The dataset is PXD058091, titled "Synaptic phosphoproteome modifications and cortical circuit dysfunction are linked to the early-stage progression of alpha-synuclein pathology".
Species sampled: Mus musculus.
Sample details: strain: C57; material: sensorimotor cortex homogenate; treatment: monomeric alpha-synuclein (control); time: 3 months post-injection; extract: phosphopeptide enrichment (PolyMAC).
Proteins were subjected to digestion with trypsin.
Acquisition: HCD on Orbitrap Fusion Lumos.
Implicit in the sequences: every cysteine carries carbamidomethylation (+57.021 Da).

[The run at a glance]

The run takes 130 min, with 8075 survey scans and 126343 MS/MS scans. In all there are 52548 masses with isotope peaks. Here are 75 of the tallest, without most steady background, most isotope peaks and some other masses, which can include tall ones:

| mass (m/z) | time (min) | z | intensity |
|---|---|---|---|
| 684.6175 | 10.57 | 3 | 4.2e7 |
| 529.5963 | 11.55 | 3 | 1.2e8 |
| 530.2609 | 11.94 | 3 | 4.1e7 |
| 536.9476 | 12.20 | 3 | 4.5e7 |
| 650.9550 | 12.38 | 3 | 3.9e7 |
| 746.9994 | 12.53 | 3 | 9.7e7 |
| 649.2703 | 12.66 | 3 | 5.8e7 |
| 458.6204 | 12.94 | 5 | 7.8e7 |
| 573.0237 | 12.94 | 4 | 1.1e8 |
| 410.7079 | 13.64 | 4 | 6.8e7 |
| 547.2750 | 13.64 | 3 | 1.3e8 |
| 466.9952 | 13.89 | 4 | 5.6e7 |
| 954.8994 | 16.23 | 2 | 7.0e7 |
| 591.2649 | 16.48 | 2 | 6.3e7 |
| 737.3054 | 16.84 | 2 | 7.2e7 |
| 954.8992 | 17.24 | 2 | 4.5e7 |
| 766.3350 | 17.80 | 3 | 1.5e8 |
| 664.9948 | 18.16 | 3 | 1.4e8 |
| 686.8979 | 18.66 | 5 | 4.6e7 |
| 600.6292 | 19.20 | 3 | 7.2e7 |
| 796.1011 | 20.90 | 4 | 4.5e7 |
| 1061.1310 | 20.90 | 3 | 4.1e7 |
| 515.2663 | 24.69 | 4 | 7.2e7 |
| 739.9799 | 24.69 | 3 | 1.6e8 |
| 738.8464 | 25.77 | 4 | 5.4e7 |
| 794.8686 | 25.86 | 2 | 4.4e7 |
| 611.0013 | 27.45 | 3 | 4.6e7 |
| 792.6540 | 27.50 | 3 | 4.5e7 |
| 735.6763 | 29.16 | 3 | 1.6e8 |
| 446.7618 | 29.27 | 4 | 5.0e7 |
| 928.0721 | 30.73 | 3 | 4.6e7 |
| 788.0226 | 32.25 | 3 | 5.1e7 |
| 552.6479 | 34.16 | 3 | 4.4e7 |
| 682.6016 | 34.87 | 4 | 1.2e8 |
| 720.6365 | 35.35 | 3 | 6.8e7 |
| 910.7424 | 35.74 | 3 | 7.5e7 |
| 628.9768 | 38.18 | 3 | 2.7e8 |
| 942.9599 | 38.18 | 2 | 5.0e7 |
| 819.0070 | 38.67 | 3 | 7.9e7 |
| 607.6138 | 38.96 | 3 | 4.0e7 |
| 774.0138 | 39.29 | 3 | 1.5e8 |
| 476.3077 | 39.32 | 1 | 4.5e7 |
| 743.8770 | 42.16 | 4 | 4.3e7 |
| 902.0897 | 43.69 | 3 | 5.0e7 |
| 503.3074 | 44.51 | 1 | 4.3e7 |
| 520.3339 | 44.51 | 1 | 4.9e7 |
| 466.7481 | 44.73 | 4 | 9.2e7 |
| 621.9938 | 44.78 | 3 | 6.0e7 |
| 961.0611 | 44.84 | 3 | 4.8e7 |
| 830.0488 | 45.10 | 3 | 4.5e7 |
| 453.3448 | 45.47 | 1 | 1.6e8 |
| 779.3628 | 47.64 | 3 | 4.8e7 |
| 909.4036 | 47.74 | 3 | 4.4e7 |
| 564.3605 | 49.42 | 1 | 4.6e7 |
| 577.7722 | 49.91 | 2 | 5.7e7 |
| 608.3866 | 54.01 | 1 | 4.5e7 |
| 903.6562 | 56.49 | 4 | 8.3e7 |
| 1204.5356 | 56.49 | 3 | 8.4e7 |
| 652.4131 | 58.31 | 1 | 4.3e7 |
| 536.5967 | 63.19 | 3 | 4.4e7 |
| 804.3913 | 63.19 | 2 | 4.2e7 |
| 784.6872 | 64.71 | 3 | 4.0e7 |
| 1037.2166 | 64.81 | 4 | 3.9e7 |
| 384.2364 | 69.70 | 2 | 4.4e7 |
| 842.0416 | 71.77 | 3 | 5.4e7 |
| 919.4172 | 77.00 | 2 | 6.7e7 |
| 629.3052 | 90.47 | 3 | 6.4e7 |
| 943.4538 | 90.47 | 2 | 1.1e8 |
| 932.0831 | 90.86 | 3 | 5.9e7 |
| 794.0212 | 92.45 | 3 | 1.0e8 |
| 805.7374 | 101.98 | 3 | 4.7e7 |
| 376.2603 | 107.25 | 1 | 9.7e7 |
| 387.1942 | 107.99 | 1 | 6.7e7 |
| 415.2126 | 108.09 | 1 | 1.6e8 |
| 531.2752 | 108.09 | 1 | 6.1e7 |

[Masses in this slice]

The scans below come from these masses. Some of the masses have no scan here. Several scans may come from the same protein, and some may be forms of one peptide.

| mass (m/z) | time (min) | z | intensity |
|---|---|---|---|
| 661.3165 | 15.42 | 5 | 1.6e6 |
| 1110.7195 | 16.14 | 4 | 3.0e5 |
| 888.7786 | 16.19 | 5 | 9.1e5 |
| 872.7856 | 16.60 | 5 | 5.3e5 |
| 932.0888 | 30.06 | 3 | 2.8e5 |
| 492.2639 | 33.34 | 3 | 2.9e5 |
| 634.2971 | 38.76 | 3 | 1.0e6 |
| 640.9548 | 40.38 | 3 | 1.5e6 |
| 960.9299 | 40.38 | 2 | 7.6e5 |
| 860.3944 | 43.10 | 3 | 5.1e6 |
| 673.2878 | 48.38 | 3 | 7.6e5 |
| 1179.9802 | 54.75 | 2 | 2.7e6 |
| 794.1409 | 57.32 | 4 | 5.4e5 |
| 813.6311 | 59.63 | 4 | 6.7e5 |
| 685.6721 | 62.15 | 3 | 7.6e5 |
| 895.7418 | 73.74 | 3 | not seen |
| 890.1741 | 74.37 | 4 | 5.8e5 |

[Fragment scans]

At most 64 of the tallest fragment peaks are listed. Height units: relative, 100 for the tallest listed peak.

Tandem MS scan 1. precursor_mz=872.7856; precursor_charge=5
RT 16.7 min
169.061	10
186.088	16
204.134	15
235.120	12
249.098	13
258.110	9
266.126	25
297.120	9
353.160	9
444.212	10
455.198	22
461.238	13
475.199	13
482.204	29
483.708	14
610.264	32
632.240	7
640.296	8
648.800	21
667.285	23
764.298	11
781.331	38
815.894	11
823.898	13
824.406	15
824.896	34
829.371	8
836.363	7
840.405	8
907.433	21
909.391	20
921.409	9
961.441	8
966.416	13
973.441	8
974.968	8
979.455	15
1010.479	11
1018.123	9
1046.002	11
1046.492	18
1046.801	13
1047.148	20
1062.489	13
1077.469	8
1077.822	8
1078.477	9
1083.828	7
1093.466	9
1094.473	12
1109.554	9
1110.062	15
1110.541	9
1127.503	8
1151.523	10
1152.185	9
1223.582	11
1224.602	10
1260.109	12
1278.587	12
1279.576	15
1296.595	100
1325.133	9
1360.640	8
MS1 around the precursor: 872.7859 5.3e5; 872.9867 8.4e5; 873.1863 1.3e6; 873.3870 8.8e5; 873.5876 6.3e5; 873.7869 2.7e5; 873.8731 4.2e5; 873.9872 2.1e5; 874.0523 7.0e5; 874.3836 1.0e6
Putative IDs:
1) HQSEQGNQGQESDSEAEGEDKAAGSKEHIPHTEQQDQEGK, 0.90
From: SPARC-like protein 1 (Sparcl1, P70663)
Assigned peaks:
169.061	10 = n/a
186.088	16 = int QG
204.134	15 = y(2)
235.120	12 = int PH
249.098	13 = b(2)-NH3
258.110	9 = int EQ
266.126	25 = b(2)
297.120	9 = b(5)-NH3^2+
353.160	9 = b(3)
444.212	10 = y(4)-NH3
455.198	22 = b(8)^2+
461.238	13 = y(4)
475.199	13 = b(9)-NH3^2+
482.204	29 = b(4)
483.708	14 = b(9)^2+
610.264	32 = b(5)
632.240	7 = n/a
640.296	8 = y(11)-NH3^2+
648.800	21 = y(11)^2+
667.285	23 = b(6)
764.298	11 = b(7)-NH3
781.331	38 = b(7)
815.894	11 = n/a
823.898	13 = n/a
824.406	15 = n/a
824.896	34 = n/a
829.371	8 = n/a
836.363	7 = n/a
840.405	8 = y(23)^3+
907.433	21 = n/a
909.391	20 = b(8)
921.409	9 = n/a
961.441	8 = y(8)
966.416	13 = b(9)
973.441	8 = n/a
974.968	8 = n/a
979.455	15 = n/a
1010.479	11 = n/a
1018.123	9 = n/a
1046.002	11 = n/a
1046.492	18 = y(29)^3+
1046.801	13 = n/a
1047.148	20 = n/a
1062.489	13 = y(9)
1077.469	8 = n/a
1077.822	8 = n/a
1078.477	9 = n/a
1083.828	7 = n/a
1093.466	9 = n/a
1094.473	12 = b(10)
1109.554	9 = y(20)^2+
1110.062	15 = y(20)^2+ M+1
1110.541	9 = n/a
1127.503	8 = n/a
1151.523	10 = n/a
1152.185	9 = n/a
1223.582	11 = n/a
1224.602	10 = n/a
1260.109	12 = y(23)^2+
1278.587	12 = y(11)-H2O
1279.576	15 = y(11)-NH3
1296.595	100 = y(11)
1325.133	9 = n/a
1360.640	8 = n/a

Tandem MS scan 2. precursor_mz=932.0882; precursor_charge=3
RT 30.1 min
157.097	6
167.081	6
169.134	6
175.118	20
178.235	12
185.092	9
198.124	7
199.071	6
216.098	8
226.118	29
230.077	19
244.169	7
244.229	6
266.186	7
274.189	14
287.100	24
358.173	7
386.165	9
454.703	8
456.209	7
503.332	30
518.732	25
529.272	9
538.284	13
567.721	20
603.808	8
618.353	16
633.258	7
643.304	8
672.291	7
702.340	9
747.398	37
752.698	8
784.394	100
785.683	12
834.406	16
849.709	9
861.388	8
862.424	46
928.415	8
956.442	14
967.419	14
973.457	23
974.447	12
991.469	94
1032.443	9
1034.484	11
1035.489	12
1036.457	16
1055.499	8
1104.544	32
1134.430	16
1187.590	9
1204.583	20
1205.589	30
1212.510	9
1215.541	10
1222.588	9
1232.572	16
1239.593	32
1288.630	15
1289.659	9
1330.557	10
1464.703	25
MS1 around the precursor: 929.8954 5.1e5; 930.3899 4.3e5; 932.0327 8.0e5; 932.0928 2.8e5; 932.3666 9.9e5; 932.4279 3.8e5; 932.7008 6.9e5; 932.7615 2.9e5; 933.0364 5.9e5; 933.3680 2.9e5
Putative IDs:
1) S[+79.9663]RGSGHSQEQPVPQPSVGDPSAPQER, 0.55
2) SRGS[+79.9663]GHSQEQPVPQPSVGDPSAPQER, 0.20
3) SRGSGHS[+79.9663]QEQPVPQPSVGDPSAPQER, 0.15
From: Caskin-2 (Caskin2, Q8VHK1)
Assigned peaks under the best match:
157.097	6 = n/a
167.081	6 = n/a
169.134	6 = n/a
175.118	20 = y(1)
178.235	12 = n/a
185.092	9 = n/a
198.124	7 = n/a
199.071	6 = n/a
216.098	8 = n/a
226.118	29 = n/a
230.077	19 = n/a
244.169	7 = n/a
244.229	6 = n/a
266.186	7 = n/a
274.189	14 = n/a
287.100	24 = n/a
358.173	7 = n/a
386.165	9 = int QEQ
454.703	8 = b(9)-H3PO4^2+
456.209	7 = int PSVGD
503.332	30 = n/a
518.732	25 = b(10)-H3PO4^2+
529.272	9 = y(4)
538.284	13 = n/a
567.721	20 = b(10)^2+
603.808	8 = n/a
618.353	16 = n/a
633.258	7 = n/a
643.304	8 = n/a
672.291	7 = n/a
702.340	9 = n/a
747.398	37 = n/a
752.698	8 = n/a
784.394	100 = y(7)
785.683	12 = n/a
834.406	16 = n/a
849.709	9 = n/a
861.388	8 = n/a
862.424	46 = n/a
928.415	8 = n/a
956.442	14 = y(9)
967.419	14 = n/a
973.457	23 = n/a
974.447	12 = n/a
991.469	94 = n/a
1032.443	9 = n/a
1034.484	11 = n/a
1035.489	12 = n/a
1036.457	16 = b(10)-H3PO4
1055.499	8 = n/a
1104.544	32 = n/a
1134.430	16 = b(10)
1187.590	9 = n/a
1204.583	20 = n/a
1205.589	30 = n/a
1212.510	9 = n/a
1215.541	10 = n/a
1222.588	9 = n/a
1232.572	16 = b(12)-H3PO4
1239.593	32 = y(12)
1288.630	15 = n/a
1289.659	9 = n/a
1330.557	10 = b(12)
1464.703	25 = y(14)

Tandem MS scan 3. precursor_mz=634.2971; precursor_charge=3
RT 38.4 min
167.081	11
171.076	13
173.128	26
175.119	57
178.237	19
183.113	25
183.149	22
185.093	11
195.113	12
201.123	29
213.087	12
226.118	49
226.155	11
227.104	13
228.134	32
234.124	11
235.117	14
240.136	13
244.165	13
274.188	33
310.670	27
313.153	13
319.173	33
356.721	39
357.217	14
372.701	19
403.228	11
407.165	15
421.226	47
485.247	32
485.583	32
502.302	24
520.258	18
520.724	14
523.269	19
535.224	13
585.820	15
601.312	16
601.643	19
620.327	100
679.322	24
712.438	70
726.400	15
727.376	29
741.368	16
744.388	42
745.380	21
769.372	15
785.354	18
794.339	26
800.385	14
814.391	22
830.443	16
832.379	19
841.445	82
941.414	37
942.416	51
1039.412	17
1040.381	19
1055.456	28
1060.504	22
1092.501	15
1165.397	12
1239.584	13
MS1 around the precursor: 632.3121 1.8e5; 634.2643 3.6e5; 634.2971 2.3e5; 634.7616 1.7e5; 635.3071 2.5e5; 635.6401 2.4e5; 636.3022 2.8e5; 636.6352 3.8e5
Putative IDs:
1) LSMPQSAAVNTT[+79.9663]PPHNR, 0.45
2) LSMPQSAAVNT[+79.9663]TPPHNR, 0.25
3) LSMPQS[+79.9663]AAVNTTPPHNR, 0.15
4) LS[+79.9663]MPQSAAVNTTPPHNR, 0.05
From: Ral GTPase-activating protein subunit beta (Ralgapb, Q8BQZ4)
Assigned peaks under the best match:
167.081	11 = n/a
171.076	13 = n/a
173.128	26 = a(2)
175.119	57 = y(1)
178.237	19 = n/a
183.113	25 = b(2)-H2O
183.149	22 = n/a
185.093	11 = n/a
195.113	12 = n/a
201.123	29 = b(2)
213.087	12 = n/a
226.118	49 = n/a
226.155	11 = n/a
227.104	13 = n/a
228.134	32 = n/a
234.124	11 = n/a
235.117	14 = n/a
240.136	13 = n/a
244.165	13 = n/a
274.188	33 = n/a
310.670	27 = y(5)^2+
313.153	13 = int PQS
319.173	33 = n/a
356.721	39 = n/a
357.217	14 = n/a
372.701	19 = n/a
403.228	11 = n/a
407.165	15 = n/a
421.226	47 = n/a
485.247	32 = n/a
485.583	32 = n/a
502.302	24 = n/a
520.258	18 = n/a
520.724	14 = n/a
523.269	19 = y(4)
535.224	13 = n/a
585.820	15 = n/a
601.312	16 = n/a
601.643	19 = precursor-H3PO4^3+
620.327	100 = y(5)
679.322	24 = n/a
712.438	70 = n/a
726.400	15 = n/a
727.376	29 = n/a
741.368	16 = n/a
744.388	42 = n/a
745.380	21 = n/a
769.372	15 = n/a
785.354	18 = y(14)^2+
794.339	26 = n/a
800.385	14 = n/a
814.391	22 = n/a
830.443	16 = n/a
832.379	19 = n/a
841.445	82 = n/a
941.414	37 = n/a
942.416	51 = n/a
1039.412	17 = n/a
1040.381	19 = n/a
1055.456	28 = n/a
1060.504	22 = n/a
1092.501	15 = n/a
1165.397	12 = n/a
1239.584	13 = y(11)-H2O

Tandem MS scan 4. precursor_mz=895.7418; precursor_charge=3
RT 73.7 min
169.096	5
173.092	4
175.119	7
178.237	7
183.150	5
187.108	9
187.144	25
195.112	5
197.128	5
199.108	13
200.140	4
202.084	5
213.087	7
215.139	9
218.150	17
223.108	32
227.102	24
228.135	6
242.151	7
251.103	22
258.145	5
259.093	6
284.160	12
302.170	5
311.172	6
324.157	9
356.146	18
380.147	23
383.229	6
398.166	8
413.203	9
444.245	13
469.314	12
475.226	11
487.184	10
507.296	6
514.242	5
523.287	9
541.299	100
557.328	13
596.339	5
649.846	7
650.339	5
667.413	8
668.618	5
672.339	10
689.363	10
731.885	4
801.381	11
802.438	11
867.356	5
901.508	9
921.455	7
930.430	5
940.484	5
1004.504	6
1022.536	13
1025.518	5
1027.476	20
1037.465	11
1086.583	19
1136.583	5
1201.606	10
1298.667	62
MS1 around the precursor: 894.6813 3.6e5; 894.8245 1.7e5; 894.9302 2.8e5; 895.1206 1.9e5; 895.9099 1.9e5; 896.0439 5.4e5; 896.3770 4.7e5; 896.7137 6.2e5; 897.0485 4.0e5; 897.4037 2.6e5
Putative IDs:
1) KLQVPTPEEMSNLT[+79.9663]PESS[+79.9663]PELAK, 0.60
2) KLQVPTPEEMSNLT[+79.9663]PES[+79.9663]SPELAK, 0.20
From: BR serine/threonine kinase 2 (Brsk2, G3UWV4), if the peptide is right
Assigned peaks under the best match:
169.096	5 = n/a
173.092	4 = n/a
175.119	7 = n/a
178.237	7 = n/a
183.150	5 = n/a
187.108	9 = n/a
187.144	25 = n/a
195.112	5 = n/a
197.128	5 = n/a
199.108	13 = n/a
200.140	4 = y(2)-H2O
202.084	5 = n/a
213.087	7 = n/a
215.139	9 = n/a
218.150	17 = y(2)
223.108	32 = n/a
227.102	24 = n/a
228.135	6 = n/a
242.151	7 = n/a
251.103	22 = n/a
258.145	5 = n/a
259.093	6 = n/a
284.160	12 = n/a
302.170	5 = n/a
311.172	6 = n/a
324.157	9 = n/a
356.146	18 = n/a
380.147	23 = n/a
383.229	6 = n/a
398.166	8 = n/a
413.203	9 = n/a
444.245	13 = n/a
469.314	12 = b(4)
475.226	11 = n/a
487.184	10 = n/a
507.296	6 = n/a
514.242	5 = n/a
523.287	9 = n/a
541.299	100 = n/a
557.328	13 = y(5)
596.339	5 = n/a
649.846	7 = n/a
650.339	5 = n/a
667.413	8 = b(6)
668.618	5 = n/a
672.339	10 = n/a
689.363	10 = n/a
731.885	4 = n/a
801.381	11 = n/a
802.438	11 = n/a
867.356	5 = n/a
901.508	9 = n/a
921.455	7 = n/a
930.430	5 = n/a
940.484	5 = n/a
1004.504	6 = n/a
1022.536	13 = b(9)
1025.518	5 = n/a
1027.476	20 = n/a
1037.465	11 = y(9)
1086.583	19 = n/a
1136.583	5 = n/a
1201.606	10 = n/a
1298.667	62 = n/a

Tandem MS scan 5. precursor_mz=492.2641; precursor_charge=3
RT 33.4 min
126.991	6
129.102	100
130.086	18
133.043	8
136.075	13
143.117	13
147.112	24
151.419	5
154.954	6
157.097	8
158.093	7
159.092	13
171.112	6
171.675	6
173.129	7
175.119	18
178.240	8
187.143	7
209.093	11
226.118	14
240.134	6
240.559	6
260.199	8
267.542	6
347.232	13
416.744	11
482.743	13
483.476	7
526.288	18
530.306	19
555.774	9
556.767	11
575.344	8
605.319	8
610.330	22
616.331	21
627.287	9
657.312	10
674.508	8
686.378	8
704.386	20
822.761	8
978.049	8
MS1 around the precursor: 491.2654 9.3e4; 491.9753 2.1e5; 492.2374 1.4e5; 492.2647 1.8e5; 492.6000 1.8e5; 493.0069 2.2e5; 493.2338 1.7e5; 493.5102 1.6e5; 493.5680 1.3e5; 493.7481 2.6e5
Putative IDs:
1) DKGDAGVKELDSLK, 0.99
From: D-beta-hydroxybutyrate dehydrogenase, mitochondrial (Bdh1, Q80XN0)
Assigned peaks:
126.991	6 = n/a
129.102	100 = y(1)-H2O
130.086	18 = y(1)-NH3
133.043	8 = n/a
136.075	13 = n/a
143.117	13 = n/a
147.112	24 = y(1)
151.419	5 = n/a
154.954	6 = n/a
157.097	8 = n/a
158.093	7 = n/a
159.092	13 = n/a
171.112	6 = n/a
171.675	6 = n/a
173.129	7 = n/a
175.119	18 = n/a
178.240	8 = n/a
187.143	7 = n/a
209.093	11 = n/a
226.118	14 = b(2)-H2O
240.134	6 = n/a
240.559	6 = n/a
260.199	8 = y(2)
267.542	6 = n/a
347.232	13 = y(3)
416.744	11 = y(7)^2+
482.743	13 = n/a
483.476	7 = n/a
526.288	18 = n/a
530.306	19 = y(10)^2+
555.774	9 = b(11)-H2O^2+
556.767	11 = n/a
575.344	8 = y(5)
605.319	8 = n/a
610.330	22 = n/a
616.331	21 = y(12)^2+
627.287	9 = n/a
657.312	10 = n/a
674.508	8 = n/a
686.378	8 = y(6)-H2O
704.386	20 = y(6)
822.761	8 = n/a
978.049	8 = n/a

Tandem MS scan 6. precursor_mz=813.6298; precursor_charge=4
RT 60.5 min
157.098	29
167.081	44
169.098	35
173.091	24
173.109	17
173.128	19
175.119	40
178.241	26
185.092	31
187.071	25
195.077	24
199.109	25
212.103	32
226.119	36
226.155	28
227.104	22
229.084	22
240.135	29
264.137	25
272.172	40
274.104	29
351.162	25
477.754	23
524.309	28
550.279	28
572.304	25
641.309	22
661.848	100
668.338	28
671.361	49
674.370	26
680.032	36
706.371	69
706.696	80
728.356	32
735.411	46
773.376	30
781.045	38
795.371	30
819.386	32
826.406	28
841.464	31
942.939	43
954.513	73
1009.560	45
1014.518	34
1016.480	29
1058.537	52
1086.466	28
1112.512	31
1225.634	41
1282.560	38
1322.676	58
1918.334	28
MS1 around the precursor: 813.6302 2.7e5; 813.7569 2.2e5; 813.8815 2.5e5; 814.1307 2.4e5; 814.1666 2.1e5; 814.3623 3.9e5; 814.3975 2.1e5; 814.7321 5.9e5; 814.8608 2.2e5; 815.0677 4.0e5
Putative IDs:
1) GTPVHT[+79.9663]PKES[+79.9663]PAGTPNPTPPSSPSVGGVPWR, 0.15
2) GT[+79.9663]PVHTPKES[+79.9663]PAGTPNPTPPSSPSVGGVPWR, 0.10
3) GTPVHTPKES[+79.9663]PAGT[+79.9663]PNPTPPSSPSVGGVPWR, 0.10
4) GT[+79.9663]PVHT[+79.9663]PKESPAGTPNPTPPSSPSVGGVPWR, 0.05
From: BR serine/threonine kinase 2 (Brsk2, G3UWV4), if the peptide is right
Assigned peaks under the best match:
157.098	29 = n/a
167.081	44 = n/a
169.098	35 = n/a
173.091	24 = n/a
173.109	17 = n/a
173.128	19 = n/a
175.119	40 = y(1)
178.241	26 = n/a
185.092	31 = n/a
187.071	25 = n/a
195.077	24 = n/a
199.109	25 = n/a
212.103	32 = n/a
226.119	36 = int PAG
226.155	28 = n/a
227.104	22 = n/a
229.084	22 = n/a
240.135	29 = n/a
264.137	25 = n/a
272.172	40 = n/a
274.104	29 = n/a
351.162	25 = n/a
477.754	23 = y(9)^2+
524.309	28 = n/a
550.279	28 = n/a
572.304	25 = n/a
641.309	22 = n/a
661.848	100 = y(13)^2+
668.338	28 = n/a
671.361	49 = y(6)
674.370	26 = n/a
680.032	36 = n/a
706.371	69 = n/a
706.696	80 = n/a
728.356	32 = n/a
735.411	46 = n/a
773.376	30 = n/a
781.045	38 = n/a
795.371	30 = n/a
819.386	32 = n/a
826.406	28 = n/a
841.464	31 = n/a
942.939	43 = n/a
954.513	73 = y(9)
1009.560	45 = n/a
1014.518	34 = n/a
1016.480	29 = n/a
1058.537	52 = n/a
1086.466	28 = n/a
1112.512	31 = n/a
1225.634	41 = y(12)
1282.560	38 = b(25)-NH3^2+
1322.676	58 = y(13)
1918.334	28 = n/a

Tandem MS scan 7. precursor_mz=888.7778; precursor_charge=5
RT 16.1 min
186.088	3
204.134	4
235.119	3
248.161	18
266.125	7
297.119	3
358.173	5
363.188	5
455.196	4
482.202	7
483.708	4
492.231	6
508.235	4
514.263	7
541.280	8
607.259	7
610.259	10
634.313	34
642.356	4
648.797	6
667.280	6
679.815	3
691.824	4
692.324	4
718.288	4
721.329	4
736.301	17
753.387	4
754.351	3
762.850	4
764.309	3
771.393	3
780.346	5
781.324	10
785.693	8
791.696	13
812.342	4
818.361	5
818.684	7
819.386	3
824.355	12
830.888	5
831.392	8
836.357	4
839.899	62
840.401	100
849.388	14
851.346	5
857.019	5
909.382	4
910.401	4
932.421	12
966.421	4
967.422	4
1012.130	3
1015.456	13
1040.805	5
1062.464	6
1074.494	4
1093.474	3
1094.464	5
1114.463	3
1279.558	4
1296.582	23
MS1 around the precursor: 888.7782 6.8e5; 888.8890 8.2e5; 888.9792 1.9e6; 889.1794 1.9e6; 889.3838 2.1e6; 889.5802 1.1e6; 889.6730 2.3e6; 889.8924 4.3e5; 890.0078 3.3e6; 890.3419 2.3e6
Putative IDs:
1) HQSEQGNQGQES[+79.9663]DSEAEGEDKAAGSKEHIPHTEQQDQEGK, 0.30
2) HQSEQGNQGQESDSEAEGEDKAAGS[+79.9663]KEHIPHTEQQDQEGK, 0.30
3) HQSEQGNQGQESDS[+79.9663]EAEGEDKAAGSKEHIPHTEQQDQEGK, 0.30
From: SPARC-like protein 1 (Sparcl1, P70663)
Assigned peaks under the best match:
186.088	3 = n/a
204.134	4 = y(2)
235.119	3 = n/a
248.161	18 = n/a
266.125	7 = b(2)
297.119	3 = b(5)-NH3^2+
358.173	5 = n/a
363.188	5 = n/a
455.196	4 = b(8)^2+
482.202	7 = b(4)
483.708	4 = b(9)^2+
492.231	6 = n/a
508.235	4 = n/a
514.263	7 = n/a
541.280	8 = n/a
607.259	7 = n/a
610.259	10 = b(5)
634.313	34 = n/a
642.356	4 = n/a
648.797	6 = y(11)^2+
667.280	6 = b(6)
679.815	3 = n/a
691.824	4 = n/a
692.324	4 = n/a
718.288	4 = n/a
721.329	4 = int PHTEQQ
736.301	17 = n/a
753.387	4 = n/a
754.351	3 = n/a
762.850	4 = n/a
764.309	3 = n/a
771.393	3 = n/a
780.346	5 = n/a
781.324	10 = b(7)
785.693	8 = n/a
791.696	13 = n/a
812.342	4 = n/a
818.361	5 = n/a
818.684	7 = n/a
819.386	3 = n/a
824.355	12 = n/a
830.888	5 = n/a
831.392	8 = n/a
836.357	4 = n/a
839.899	62 = n/a
840.401	100 = y(23)^3+
849.388	14 = n/a
851.346	5 = n/a
857.019	5 = n/a
909.382	4 = b(8)
910.401	4 = n/a
932.421	12 = n/a
966.421	4 = n/a
967.422	4 = n/a
1012.130	3 = n/a
1015.456	13 = n/a
1040.805	5 = n/a
1062.464	6 = y(9)
1074.494	4 = n/a
1093.474	3 = n/a
1094.464	5 = b(10)
1114.463	3 = n/a
1279.558	4 = y(11)-NH3
1296.582	23 = y(11)

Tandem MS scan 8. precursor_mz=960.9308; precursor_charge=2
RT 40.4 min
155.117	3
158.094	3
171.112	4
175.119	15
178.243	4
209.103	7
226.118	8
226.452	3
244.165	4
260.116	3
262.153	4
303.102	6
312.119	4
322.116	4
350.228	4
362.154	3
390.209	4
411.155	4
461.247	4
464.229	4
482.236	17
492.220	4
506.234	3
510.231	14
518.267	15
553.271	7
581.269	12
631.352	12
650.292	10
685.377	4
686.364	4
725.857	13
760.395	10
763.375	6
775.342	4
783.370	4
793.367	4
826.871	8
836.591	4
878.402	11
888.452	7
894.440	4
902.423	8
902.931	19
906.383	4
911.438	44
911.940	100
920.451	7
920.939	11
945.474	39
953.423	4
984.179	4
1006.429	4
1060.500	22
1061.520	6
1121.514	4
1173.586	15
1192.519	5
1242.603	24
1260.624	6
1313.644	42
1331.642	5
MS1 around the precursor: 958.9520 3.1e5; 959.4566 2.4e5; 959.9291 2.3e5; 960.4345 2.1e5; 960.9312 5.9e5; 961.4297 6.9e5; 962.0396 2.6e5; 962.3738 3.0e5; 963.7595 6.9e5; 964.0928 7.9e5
Putative IDs:
1) GLSDHAS[+79.9663]LDGQELGAQSR, 0.99
From: SH3 domain-binding protein 5-like (Sh3bp5l, Q99LH9)
Assigned peaks:
155.117	3 = n/a
158.094	3 = y(1)-NH3
171.112	4 = b(2)
175.119	15 = y(1)
178.243	4 = n/a
209.103	7 = int HA
226.118	8 = n/a
226.452	3 = n/a
244.165	4 = n/a
260.116	3 = n/a
262.153	4 = y(2)
303.102	6 = n/a
312.119	4 = n/a
322.116	4 = n/a
350.228	4 = n/a
362.154	3 = n/a
390.209	4 = y(3)
411.155	4 = n/a
461.247	4 = y(4)
464.229	4 = n/a
482.236	17 = a(5)
492.220	4 = b(5)-H2O
506.234	3 = n/a
510.231	14 = b(5)
518.267	15 = y(5)
553.271	7 = a(6)
581.269	12 = b(6)
631.352	12 = y(6)
650.292	10 = b(7)-H3PO4
685.377	4 = n/a
686.364	4 = n/a
725.857	13 = y(14)-H3PO4^2+
760.395	10 = y(7)
763.375	6 = b(8)-H3PO4
775.342	4 = n/a
783.370	4 = y(15)-H3PO4^2+
793.367	4 = n/a
826.871	8 = n/a
836.591	4 = n/a
878.402	11 = b(9)-H3PO4
888.452	7 = y(8)
894.440	4 = n/a
902.423	8 = n/a
902.931	19 = n/a
906.383	4 = n/a
911.438	44 = n/a
911.940	100 = precursor-H3PO4^2+
920.451	7 = n/a
920.939	11 = n/a
945.474	39 = y(9)
953.423	4 = n/a
984.179	4 = n/a
1006.429	4 = n/a
1060.500	22 = y(10)
1061.520	6 = n/a
1121.514	4 = n/a
1173.586	15 = y(11)
1192.519	5 = b(12)-H3PO4
1242.603	24 = y(12)-H3PO4
1260.624	6 = n/a
1313.644	42 = y(13)-H3PO4
1331.642	5 = n/a

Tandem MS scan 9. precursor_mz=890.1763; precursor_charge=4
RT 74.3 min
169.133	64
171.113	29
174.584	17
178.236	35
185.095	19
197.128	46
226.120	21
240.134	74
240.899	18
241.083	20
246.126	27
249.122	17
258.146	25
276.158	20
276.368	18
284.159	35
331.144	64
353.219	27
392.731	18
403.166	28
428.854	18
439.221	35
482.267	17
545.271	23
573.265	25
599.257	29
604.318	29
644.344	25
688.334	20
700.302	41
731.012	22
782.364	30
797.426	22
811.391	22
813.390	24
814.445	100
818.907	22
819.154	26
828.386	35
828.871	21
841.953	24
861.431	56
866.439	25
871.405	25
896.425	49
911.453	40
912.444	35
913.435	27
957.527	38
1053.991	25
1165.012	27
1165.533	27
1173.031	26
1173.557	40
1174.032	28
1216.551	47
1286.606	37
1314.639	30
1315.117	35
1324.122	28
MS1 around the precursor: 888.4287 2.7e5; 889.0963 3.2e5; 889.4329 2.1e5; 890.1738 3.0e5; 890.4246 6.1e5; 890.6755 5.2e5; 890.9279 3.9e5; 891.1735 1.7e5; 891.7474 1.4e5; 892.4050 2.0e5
Putative IDs:
1) GLCLEKLPVS[+79.9663]SSTSNLHVDREQDVITCYEK, 0.25
2) GLCLEKLPVSSSTS[+79.9663]NLHVDREQDVITCYEK, 0.20
3) GLCLEKLPVSS[+79.9663]STSNLHVDREQDVITCYEK, 0.20
4) GLCLEKLPVSSS[+79.9663]TSNLHVDREQDVITCYEK, 0.15
From: Tetratricopeptide repeat protein 7B (Ttc7b, E9Q6P5), if the peptide is right
Assigned peaks under the best match:
169.133	64 = n/a
171.113	29 = b(2)
174.584	17 = n/a
178.236	35 = n/a
185.095	19 = n/a
197.128	46 = n/a
226.120	21 = n/a
240.134	74 = n/a
240.899	18 = n/a
241.083	20 = n/a
246.126	27 = n/a
249.122	17 = n/a
258.146	25 = y(2)-H2O
276.158	20 = y(2)
276.368	18 = n/a
284.159	35 = n/a
331.144	64 = b(3)
353.219	27 = n/a
392.731	18 = n/a
403.166	28 = int CLE
428.854	18 = n/a
439.221	35 = y(3)
482.267	17 = n/a
545.271	23 = n/a
573.265	25 = b(5)
599.257	29 = y(4)
604.318	29 = n/a
644.344	25 = n/a
688.334	20 = n/a
700.302	41 = y(5)
731.012	22 = n/a
782.364	30 = n/a
797.426	22 = b(7)-NH3
811.391	22 = n/a
813.390	24 = y(6)
814.445	100 = b(7)
818.907	22 = n/a
819.154	26 = n/a
828.386	35 = n/a
828.871	21 = n/a
841.953	24 = n/a
861.431	56 = n/a
866.439	25 = n/a
871.405	25 = n/a
896.425	49 = y(14)^2+
911.453	40 = n/a
912.444	35 = y(7)
913.435	27 = n/a
957.527	38 = n/a
1053.991	25 = n/a
1165.012	27 = n/a
1165.533	27 = n/a
1173.031	26 = n/a
1173.557	40 = n/a
1174.032	28 = n/a
1216.551	47 = n/a
1286.606	37 = n/a
1314.639	30 = b(23)-H2O^2+
1315.117	35 = b(23)-NH3^2+
1324.122	28 = y(22)^2+

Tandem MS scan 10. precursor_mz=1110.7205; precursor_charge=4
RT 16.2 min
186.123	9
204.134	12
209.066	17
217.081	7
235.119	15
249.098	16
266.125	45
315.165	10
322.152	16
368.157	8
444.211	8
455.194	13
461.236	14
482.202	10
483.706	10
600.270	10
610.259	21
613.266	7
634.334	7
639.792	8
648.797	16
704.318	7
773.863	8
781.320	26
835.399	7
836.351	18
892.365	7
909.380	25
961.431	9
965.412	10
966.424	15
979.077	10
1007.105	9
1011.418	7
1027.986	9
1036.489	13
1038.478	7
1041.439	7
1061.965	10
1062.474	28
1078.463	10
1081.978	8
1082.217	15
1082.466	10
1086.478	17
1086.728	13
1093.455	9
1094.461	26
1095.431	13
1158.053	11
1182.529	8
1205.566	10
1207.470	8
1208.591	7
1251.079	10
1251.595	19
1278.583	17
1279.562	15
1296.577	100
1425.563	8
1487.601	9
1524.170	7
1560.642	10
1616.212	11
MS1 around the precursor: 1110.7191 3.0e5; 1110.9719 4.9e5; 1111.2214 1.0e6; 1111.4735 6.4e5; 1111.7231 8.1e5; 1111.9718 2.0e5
Compared with scan 1, this peptide measures about 79.96 Da heavier. The peaks in common include that scan's b(9)^2+, b(10), y(2), y(4), y(8), y(9), y(11) and y(11)^2+.
Putative IDs:
1) HQSEQGNQGQESDSEAEGEDKAAGS[+79.9663]KEHIPHTEQQDQEGK, 0.90
From: SPARC-like protein 1 (Sparcl1, P70663)
Assigned peaks:
186.123	9 = y(2)-H2O
204.134	12 = y(2)
209.066	17 = n/a
217.081	7 = int SE
235.119	15 = int PH
249.098	16 = b(2)-NH3
266.125	45 = b(2)
315.165	10 = y(3)-H2O
322.152	16 = n/a
368.157	8 = int HTE
444.211	8 = y(4)-NH3
455.194	13 = b(8)^2+
461.236	14 = y(4)
482.202	10 = b(4)
483.706	10 = b(9)^2+
600.270	10 = y(10)^2+
610.259	21 = b(5)
613.266	7 = n/a
634.334	7 = n/a
639.792	8 = y(11)-H2O^2+
648.797	16 = y(11)^2+
704.318	7 = y(6)
773.863	8 = y(13)^2+
781.320	26 = b(7)
835.399	7 = n/a
836.351	18 = n/a
892.365	7 = b(8)-NH3
909.380	25 = b(8)
961.431	9 = y(8)
965.412	10 = n/a
966.424	15 = n/a
979.077	10 = n/a
1007.105	9 = n/a
1011.418	7 = n/a
1027.986	9 = n/a
1036.489	13 = y(19)-H3PO4^2+
1038.478	7 = n/a
1041.439	7 = y(18)-NH3^2+
1061.965	10 = n/a
1062.474	28 = y(9)
1078.463	10 = n/a
1081.978	8 = n/a
1082.217	15 = n/a
1082.466	10 = n/a
1086.478	17 = n/a
1086.728	13 = n/a
1093.455	9 = n/a
1094.461	26 = b(10)
1095.431	13 = n/a
1158.053	11 = y(21)-H3PO4^2+
1182.529	8 = n/a
1205.566	10 = n/a
1207.470	8 = n/a
1208.591	7 = n/a
1251.079	10 = y(23)-H3PO4^2+
1251.595	19 = n/a
1278.583	17 = y(11)-H2O
1279.562	15 = y(11)-NH3
1296.577	100 = y(11)
1425.563	8 = b(13)
1487.601	9 = n/a
1524.170	7 = n/a
1560.642	10 = n/a
1616.212	11 = n/a

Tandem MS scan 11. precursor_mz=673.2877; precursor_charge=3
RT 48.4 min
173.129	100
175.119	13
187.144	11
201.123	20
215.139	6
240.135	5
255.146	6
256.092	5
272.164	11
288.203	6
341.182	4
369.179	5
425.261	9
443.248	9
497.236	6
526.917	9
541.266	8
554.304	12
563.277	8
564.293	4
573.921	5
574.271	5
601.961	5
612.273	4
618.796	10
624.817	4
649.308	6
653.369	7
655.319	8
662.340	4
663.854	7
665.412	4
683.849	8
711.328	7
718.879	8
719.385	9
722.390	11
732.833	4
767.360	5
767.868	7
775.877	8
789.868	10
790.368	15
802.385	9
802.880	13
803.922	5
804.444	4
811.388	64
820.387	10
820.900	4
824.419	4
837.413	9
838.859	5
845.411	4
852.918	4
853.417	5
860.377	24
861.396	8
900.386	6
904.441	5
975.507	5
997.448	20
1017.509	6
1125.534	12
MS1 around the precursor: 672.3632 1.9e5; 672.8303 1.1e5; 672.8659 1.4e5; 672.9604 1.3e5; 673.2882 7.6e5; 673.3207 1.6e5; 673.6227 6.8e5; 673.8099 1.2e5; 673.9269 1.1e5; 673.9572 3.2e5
Putative IDs:
1) TVAS[+79.9663]DLQKCDS[+79.9663]VEHLR, 0.99
From: SH3 domain-binding protein 5-like (Sh3bp5l, Q99LH9)
Assigned peaks:
173.129	100 = a(2)
175.119	13 = y(1)
187.144	11 = n/a
201.123	20 = b(2)
215.139	6 = n/a
240.135	5 = n/a
255.146	6 = n/a
256.092	5 = n/a
272.164	11 = b(3)
288.203	6 = y(2)
341.182	4 = b(4)-H3PO4
369.179	5 = n/a
425.261	9 = y(3)
443.248	9 = n/a
497.236	6 = n/a
526.917	9 = n/a
541.266	8 = n/a
554.304	12 = y(4)
563.277	8 = y(9)-H3PO4^2+
564.293	4 = n/a
573.921	5 = n/a
574.271	5 = n/a
601.961	5 = n/a
612.273	4 = y(9)^2+
618.796	10 = n/a
624.817	4 = n/a
649.308	6 = n/a
653.369	7 = y(5)
655.319	8 = n/a
662.340	4 = n/a
663.854	7 = n/a
665.412	4 = n/a
683.849	8 = y(11)-H3PO4^2+
711.328	7 = n/a
718.879	8 = n/a
719.385	9 = n/a
722.390	11 = y(6)-H3PO4
732.833	4 = y(11)^2+
767.360	5 = n/a
767.868	7 = n/a
775.877	8 = n/a
789.868	10 = n/a
790.368	15 = n/a
802.385	9 = n/a
802.880	13 = n/a
803.922	5 = n/a
804.444	4 = n/a
811.388	64 = n/a
820.387	10 = y(6)
820.900	4 = n/a
824.419	4 = n/a
837.413	9 = y(7)-H3PO4
838.859	5 = n/a
845.411	4 = n/a
852.918	4 = n/a
853.417	5 = n/a
860.377	24 = y(14)-H3PO4^2+
861.396	8 = n/a
900.386	6 = n/a
904.441	5 = n/a
975.507	5 = n/a
997.448	20 = y(8)-H3PO4
1017.509	6 = n/a
1125.534	12 = y(9)-H3PO4

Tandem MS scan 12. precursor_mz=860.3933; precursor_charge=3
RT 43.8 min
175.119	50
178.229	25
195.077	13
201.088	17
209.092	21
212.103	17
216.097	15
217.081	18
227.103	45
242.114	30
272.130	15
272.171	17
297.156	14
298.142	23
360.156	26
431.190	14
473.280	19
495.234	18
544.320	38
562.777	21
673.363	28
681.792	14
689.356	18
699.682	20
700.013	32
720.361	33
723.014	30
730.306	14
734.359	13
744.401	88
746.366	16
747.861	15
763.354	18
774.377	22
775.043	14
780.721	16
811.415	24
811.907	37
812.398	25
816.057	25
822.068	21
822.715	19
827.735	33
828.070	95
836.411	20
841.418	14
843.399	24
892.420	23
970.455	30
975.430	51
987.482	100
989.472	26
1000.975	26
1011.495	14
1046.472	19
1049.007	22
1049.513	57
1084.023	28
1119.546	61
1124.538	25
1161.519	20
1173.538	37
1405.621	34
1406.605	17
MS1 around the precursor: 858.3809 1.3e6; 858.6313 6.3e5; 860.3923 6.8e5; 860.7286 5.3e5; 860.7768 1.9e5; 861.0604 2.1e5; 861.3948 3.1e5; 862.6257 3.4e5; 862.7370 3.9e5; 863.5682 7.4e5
Putative IDs:
1) [+42.0106]-TTAS[+79.9663]PSQVRQNYHQDAEAAINR, 0.50
2) [+42.0106]-TT[+79.9663]ASPSQVRQNYHQDAEAAINR, 0.25
3) [+42.0106]-T[+79.9663]TASPSQVRQNYHQDAEAAINR, 0.10
From: Ferritin heavy chain (Fth1, P09528)
Assigned peaks under the best match:
175.119	50 = y(1)
178.229	25 = n/a
195.077	13 = n/a
201.088	17 = n/a
209.092	21 = n/a
212.103	17 = n/a
216.097	15 = n/a
217.081	18 = n/a
227.103	45 = b(2)-H2O
242.114	30 = n/a
272.130	15 = y(2)-NH3
272.171	17 = n/a
297.156	14 = n/a
298.142	23 = b(3)-H2O
360.156	26 = n/a
431.190	14 = n/a
473.280	19 = y(4)
495.234	18 = n/a
544.320	38 = y(5)
562.777	21 = y(10)^2+
673.363	28 = y(6)
681.792	14 = n/a
689.356	18 = n/a
699.682	20 = n/a
700.013	32 = n/a
720.361	33 = n/a
723.014	30 = n/a
730.306	14 = n/a
734.359	13 = n/a
744.401	88 = y(7)
746.366	16 = n/a
747.861	15 = b(13)-H3PO4^2+
763.354	18 = n/a
774.377	22 = n/a
775.043	14 = n/a
780.721	16 = n/a
811.415	24 = n/a
811.907	37 = n/a
812.398	25 = n/a
816.057	25 = n/a
822.068	21 = n/a
822.715	19 = n/a
827.735	33 = precursor-H3PO4^3+
828.070	95 = precursor-H3PO4^3+ M+1
836.411	20 = n/a
841.418	14 = y(8)-H2O
843.399	24 = y(14)^2+
892.420	23 = n/a
970.455	30 = y(9)-NH3
975.430	51 = n/a
987.482	100 = y(9)
989.472	26 = n/a
1000.975	26 = n/a
1011.495	14 = n/a
1046.472	19 = n/a
1049.007	22 = y(18)^2+
1049.513	57 = n/a
1084.023	28 = n/a
1119.546	61 = n/a
1124.538	25 = y(10)
1161.519	20 = n/a
1173.538	37 = n/a
1405.621	34 = n/a
1406.605	17 = n/a

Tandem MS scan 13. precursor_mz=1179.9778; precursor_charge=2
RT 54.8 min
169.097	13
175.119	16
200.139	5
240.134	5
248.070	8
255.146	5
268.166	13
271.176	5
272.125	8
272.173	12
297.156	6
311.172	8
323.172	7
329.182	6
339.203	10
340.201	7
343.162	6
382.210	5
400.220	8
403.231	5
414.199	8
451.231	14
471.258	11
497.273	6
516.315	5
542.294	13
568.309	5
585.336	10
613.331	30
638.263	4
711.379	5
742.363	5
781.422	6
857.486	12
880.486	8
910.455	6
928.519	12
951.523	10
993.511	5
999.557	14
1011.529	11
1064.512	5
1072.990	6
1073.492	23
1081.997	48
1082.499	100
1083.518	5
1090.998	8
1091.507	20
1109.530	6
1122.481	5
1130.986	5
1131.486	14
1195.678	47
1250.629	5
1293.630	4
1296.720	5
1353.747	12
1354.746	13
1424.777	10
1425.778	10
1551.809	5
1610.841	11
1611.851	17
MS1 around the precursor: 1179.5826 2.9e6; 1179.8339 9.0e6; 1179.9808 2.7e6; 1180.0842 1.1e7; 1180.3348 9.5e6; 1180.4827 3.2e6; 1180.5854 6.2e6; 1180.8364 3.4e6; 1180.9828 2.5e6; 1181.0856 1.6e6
Putative IDs:
1) SCYNLTNPSDSGRGS[+79.9663]S[+79.9663]LLDR, 0.30
2) SCYNLTNPSDS[+79.9663]GRGSS[+79.9663]LLDR, 0.25
3) SCYNLTNPS[+79.9663]DSGRGSS[+79.9663]LLDR, 0.15
4) SCYNLTNPSDS[+79.9663]GRGS[+79.9663]SLLDR, 0.05
From: Tetratricopeptide repeat protein 7B (Ttc7b, E9Q6P5), if the peptide is right
Assigned peaks under the best match:
169.097	13 = n/a
175.119	16 = y(1)
200.139	5 = n/a
240.134	5 = n/a
248.070	8 = b(2)
255.146	5 = n/a
268.166	13 = n/a
271.176	5 = n/a
272.125	8 = n/a
272.173	12 = n/a
297.156	6 = n/a
311.172	8 = n/a
323.172	7 = n/a
329.182	6 = n/a
339.203	10 = n/a
340.201	7 = n/a
343.162	6 = n/a
382.210	5 = n/a
400.220	8 = n/a
403.231	5 = y(3)
414.199	8 = n/a
451.231	14 = n/a
471.258	11 = n/a
497.273	6 = n/a
516.315	5 = y(4)
542.294	13 = n/a
568.309	5 = n/a
585.336	10 = y(5)-H3PO4
613.331	30 = n/a
638.263	4 = b(5)
711.379	5 = n/a
742.363	5 = n/a
781.422	6 = n/a
857.486	12 = n/a
880.486	8 = n/a
910.455	6 = n/a
928.519	12 = n/a
951.523	10 = n/a
993.511	5 = n/a
999.557	14 = n/a
1011.529	11 = n/a
1064.512	5 = n/a
1072.990	6 = n/a
1073.492	23 = n/a
1081.997	48 = n/a
1082.499	100 = n/a
1083.518	5 = n/a
1090.998	8 = n/a
1091.507	20 = n/a
1109.530	6 = n/a
1122.481	5 = n/a
1130.986	5 = precursor-H3PO4^2+
1131.486	14 = n/a
1195.678	47 = n/a
1250.629	5 = n/a
1293.630	4 = n/a
1296.720	5 = n/a
1353.747	12 = n/a
1354.746	13 = n/a
1424.777	10 = n/a
1425.778	10 = n/a
1551.809	5 = n/a
1610.841	11 = n/a
1611.851	17 = n/a

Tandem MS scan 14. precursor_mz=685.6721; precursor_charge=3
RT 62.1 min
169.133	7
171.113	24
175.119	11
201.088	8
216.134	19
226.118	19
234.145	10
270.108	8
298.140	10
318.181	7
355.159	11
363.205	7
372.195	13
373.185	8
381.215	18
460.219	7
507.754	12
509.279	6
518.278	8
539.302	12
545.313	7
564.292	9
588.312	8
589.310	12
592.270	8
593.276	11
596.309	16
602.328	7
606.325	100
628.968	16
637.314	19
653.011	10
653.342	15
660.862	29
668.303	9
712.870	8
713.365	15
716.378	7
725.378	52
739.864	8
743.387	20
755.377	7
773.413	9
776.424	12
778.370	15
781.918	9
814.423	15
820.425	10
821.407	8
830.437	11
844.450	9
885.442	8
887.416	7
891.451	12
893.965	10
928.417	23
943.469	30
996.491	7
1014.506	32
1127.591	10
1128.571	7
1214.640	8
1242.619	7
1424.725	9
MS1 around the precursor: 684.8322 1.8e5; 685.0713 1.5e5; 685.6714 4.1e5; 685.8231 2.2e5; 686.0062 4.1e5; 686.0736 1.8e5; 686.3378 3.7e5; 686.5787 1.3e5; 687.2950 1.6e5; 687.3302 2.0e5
Putative IDs:
1) AVFSKS[+79.9663]LDIAEAHPQFSK, 0.90
2) AVFS[+79.9663]KSLDIAEAHPQFSK, 0.10
From: BR serine/threonine kinase 2 (Brsk2, G3UWV4)
Assigned peaks under the best match:
169.133	7 = n/a
171.113	24 = b(2)
175.119	11 = n/a
201.088	8 = int AE
216.134	19 = y(2)-H2O
226.118	19 = int PQ
234.145	10 = y(2)
270.108	8 = n/a
298.140	10 = n/a
318.181	7 = b(3)
355.159	11 = n/a
363.205	7 = y(3)-H2O
372.195	13 = y(6)^2+
373.185	8 = int PQF
381.215	18 = y(3)
460.219	7 = int PQFS
507.754	12 = y(9)^2+
509.279	6 = y(4)
518.278	8 = n/a
539.302	12 = n/a
545.313	7 = n/a
564.292	9 = y(10)^2+
588.312	8 = y(5)-H2O
589.310	12 = n/a
592.270	8 = n/a
593.276	11 = n/a
596.309	16 = n/a
602.328	7 = b(6)-H3PO4
606.325	100 = y(5)
628.968	16 = y(16)^3+
637.314	19 = n/a
653.011	10 = precursor-H3PO4^3+
653.342	15 = precursor-H3PO4^3+ M+1
660.862	29 = n/a
668.303	9 = n/a
712.870	8 = y(13)-H3PO4^2+
713.365	15 = n/a
716.378	7 = n/a
725.378	52 = y(6)-H2O
739.864	8 = n/a
743.387	20 = y(6)
755.377	7 = n/a
773.413	9 = n/a
776.424	12 = n/a
778.370	15 = n/a
781.918	9 = n/a
814.423	15 = y(7)
820.425	10 = y(15)-H3PO4^2+
821.407	8 = n/a
830.437	11 = b(8)-H3PO4
844.450	9 = n/a
885.442	8 = n/a
887.416	7 = n/a
891.451	12 = n/a
893.965	10 = y(16)-H3PO4^2+
928.417	23 = b(8)
943.469	30 = y(8)
996.491	7 = y(9)-H2O
1014.506	32 = y(9)
1127.591	10 = y(10)
1128.571	7 = n/a
1214.640	8 = b(12)-H3PO4
1242.619	7 = y(11)
1424.725	9 = y(13)-H3PO4

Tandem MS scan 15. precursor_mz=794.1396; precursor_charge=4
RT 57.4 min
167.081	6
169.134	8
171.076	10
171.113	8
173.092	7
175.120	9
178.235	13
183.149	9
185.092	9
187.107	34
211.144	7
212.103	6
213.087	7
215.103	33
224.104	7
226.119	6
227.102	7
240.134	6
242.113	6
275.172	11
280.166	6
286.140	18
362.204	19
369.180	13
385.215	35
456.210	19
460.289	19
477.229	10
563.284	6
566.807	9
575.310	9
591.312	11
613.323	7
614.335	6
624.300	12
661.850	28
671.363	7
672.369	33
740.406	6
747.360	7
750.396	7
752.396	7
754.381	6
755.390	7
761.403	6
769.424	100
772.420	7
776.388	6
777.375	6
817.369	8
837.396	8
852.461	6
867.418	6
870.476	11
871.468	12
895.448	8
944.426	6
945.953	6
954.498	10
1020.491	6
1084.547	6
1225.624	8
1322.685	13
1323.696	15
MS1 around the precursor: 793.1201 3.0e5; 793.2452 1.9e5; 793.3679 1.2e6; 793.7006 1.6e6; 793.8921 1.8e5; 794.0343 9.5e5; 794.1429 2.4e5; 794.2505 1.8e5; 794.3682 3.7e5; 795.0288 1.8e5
Putative IDs:
1) GTPVHTPKES[+79.9663]PAGTPNPTPPSSPSVGGVPWR as its M+2 isotope, 0.15
2) GTPVHT[+79.9663]PKESPAGTPNPTPPSSPSVGGVPWR as its M+2 isotope, 0.15
3) GT[+79.9663]PVHTPKESPAGTPNPTPPSSPSVGGVPWR as its M+2 isotope, 0.15
4) GTPVHTPKESPAGT[+79.9663]PNPTPPSSPSVGGVPWR as its M+2 isotope, 0.10
From: BR serine/threonine kinase 2 (Brsk2, G3UWV4), if the peptide is right
Assigned peaks under the best match:
167.081	6 = n/a
169.134	8 = n/a
171.076	10 = n/a
171.113	8 = n/a
173.092	7 = n/a
175.120	9 = y(1)
178.235	13 = n/a
183.149	9 = n/a
185.092	9 = n/a
187.107	34 = n/a
211.144	7 = n/a
212.103	6 = n/a
213.087	7 = n/a
215.103	33 = n/a
224.104	7 = n/a
226.119	6 = n/a
227.102	7 = n/a
240.134	6 = n/a
242.113	6 = n/a
275.172	11 = n/a
280.166	6 = n/a
286.140	18 = n/a
362.204	19 = n/a
369.180	13 = n/a
385.215	35 = n/a
456.210	19 = n/a
460.289	19 = n/a
477.229	10 = n/a
563.284	6 = n/a
566.807	9 = n/a
575.310	9 = n/a
591.312	11 = n/a
613.323	7 = y(12)^2+
614.335	6 = y(5)
624.300	12 = n/a
661.850	28 = y(13)^2+
671.363	7 = y(6)
672.369	33 = y(6) M+1
740.406	6 = n/a
747.360	7 = n/a
750.396	7 = n/a
752.396	7 = y(15)-NH3^2+
754.381	6 = n/a
755.390	7 = n/a
761.403	6 = n/a
769.424	100 = n/a
772.420	7 = n/a
776.388	6 = n/a
777.375	6 = b(16)-H3PO4^2+
817.369	8 = b(16)-H2O^2+
837.396	8 = n/a
852.461	6 = n/a
867.418	6 = n/a
870.476	11 = n/a
871.468	12 = n/a
895.448	8 = n/a
944.426	6 = n/a
945.953	6 = n/a
954.498	10 = y(9)
1020.491	6 = n/a
1084.547	6 = n/a
1225.624	8 = y(12)
1322.685	13 = y(13)
1323.696	15 = y(13) M+1

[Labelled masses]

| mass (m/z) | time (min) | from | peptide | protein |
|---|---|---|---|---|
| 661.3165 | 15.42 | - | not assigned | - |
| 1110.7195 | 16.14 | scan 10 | HQSEQGNQGQESDSEAEGEDKAAGS[+79.9663]KEHIPHTEQQDQEGK | Sparcl1 |
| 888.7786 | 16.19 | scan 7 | HQSEQGNQGQES[+79.9663]DSEAEGEDKAAGSKEHIPHTEQQDQEGK (site uncertain) | Sparcl1 |
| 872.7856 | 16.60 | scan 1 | HQSEQGNQGQESDSEAEGEDKAAGSKEHIPHTEQQDQEGK | Sparcl1 |
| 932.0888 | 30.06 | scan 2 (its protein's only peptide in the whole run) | S[+79.9663]RGSGHSQEQPVPQPSVGDPSAPQER (site uncertain) | Caskin2 (rests on one peptide) |
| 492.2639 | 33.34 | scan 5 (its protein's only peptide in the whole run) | DKGDAGVKELDSLK | Bdh1 (rests on one peptide) |
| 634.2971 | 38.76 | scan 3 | LSMPQSAAVNTT[+79.9663]PPHNR (site uncertain) | Ralgapb |
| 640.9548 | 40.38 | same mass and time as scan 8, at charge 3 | GLSDHAS[+79.9663]LDGQELGAQSR | Sh3bp5l |
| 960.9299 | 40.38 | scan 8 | GLSDHAS[+79.9663]LDGQELGAQSR | Sh3bp5l |
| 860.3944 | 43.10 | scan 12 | [+42.0106]-TTAS[+79.9663]PSQVRQNYHQDAEAAINR (site uncertain) | Fth1 |
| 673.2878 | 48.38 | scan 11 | TVAS[+79.9663]DLQKCDS[+79.9663]VEHLR | Sh3bp5l |
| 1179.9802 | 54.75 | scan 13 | SCYNLTNPSDSGRGS[+79.9663]S[+79.9663]LLDR (only a guess) | Ttc7b, if the peptide is right |
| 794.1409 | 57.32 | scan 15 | GTPVHTPKES[+79.9663]PAGTPNPTPPSSPSVGGVPWR as its M+2 isotope (only a guess) | Brsk2, if the peptide is right |
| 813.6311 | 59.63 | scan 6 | GTPVHT[+79.9663]PKES[+79.9663]PAGTPNPTPPSSPSVGGVPWR (only a guess) | Brsk2, if the peptide is right |
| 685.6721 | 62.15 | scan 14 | AVFSKS[+79.9663]LDIAEAHPQFSK (site uncertain) | Brsk2 |
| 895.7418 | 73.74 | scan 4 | KLQVPTPEEMSNLT[+79.9663]PESS[+79.9663]PELAK (uncertain) | Brsk2, if the peptide is right |
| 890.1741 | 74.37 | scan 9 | GLCLEKLPVS[+79.9663]SSTSNLHVDREQDVITCYEK (only a guess) | Ttc7b, if the peptide is right |

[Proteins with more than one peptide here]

- Scans 8 and 11: 2 peptides of SH3 domain-binding protein 5-like (Sh3bp5l, Q99LH9). These scans cover residues 339-372 of its 392 residues.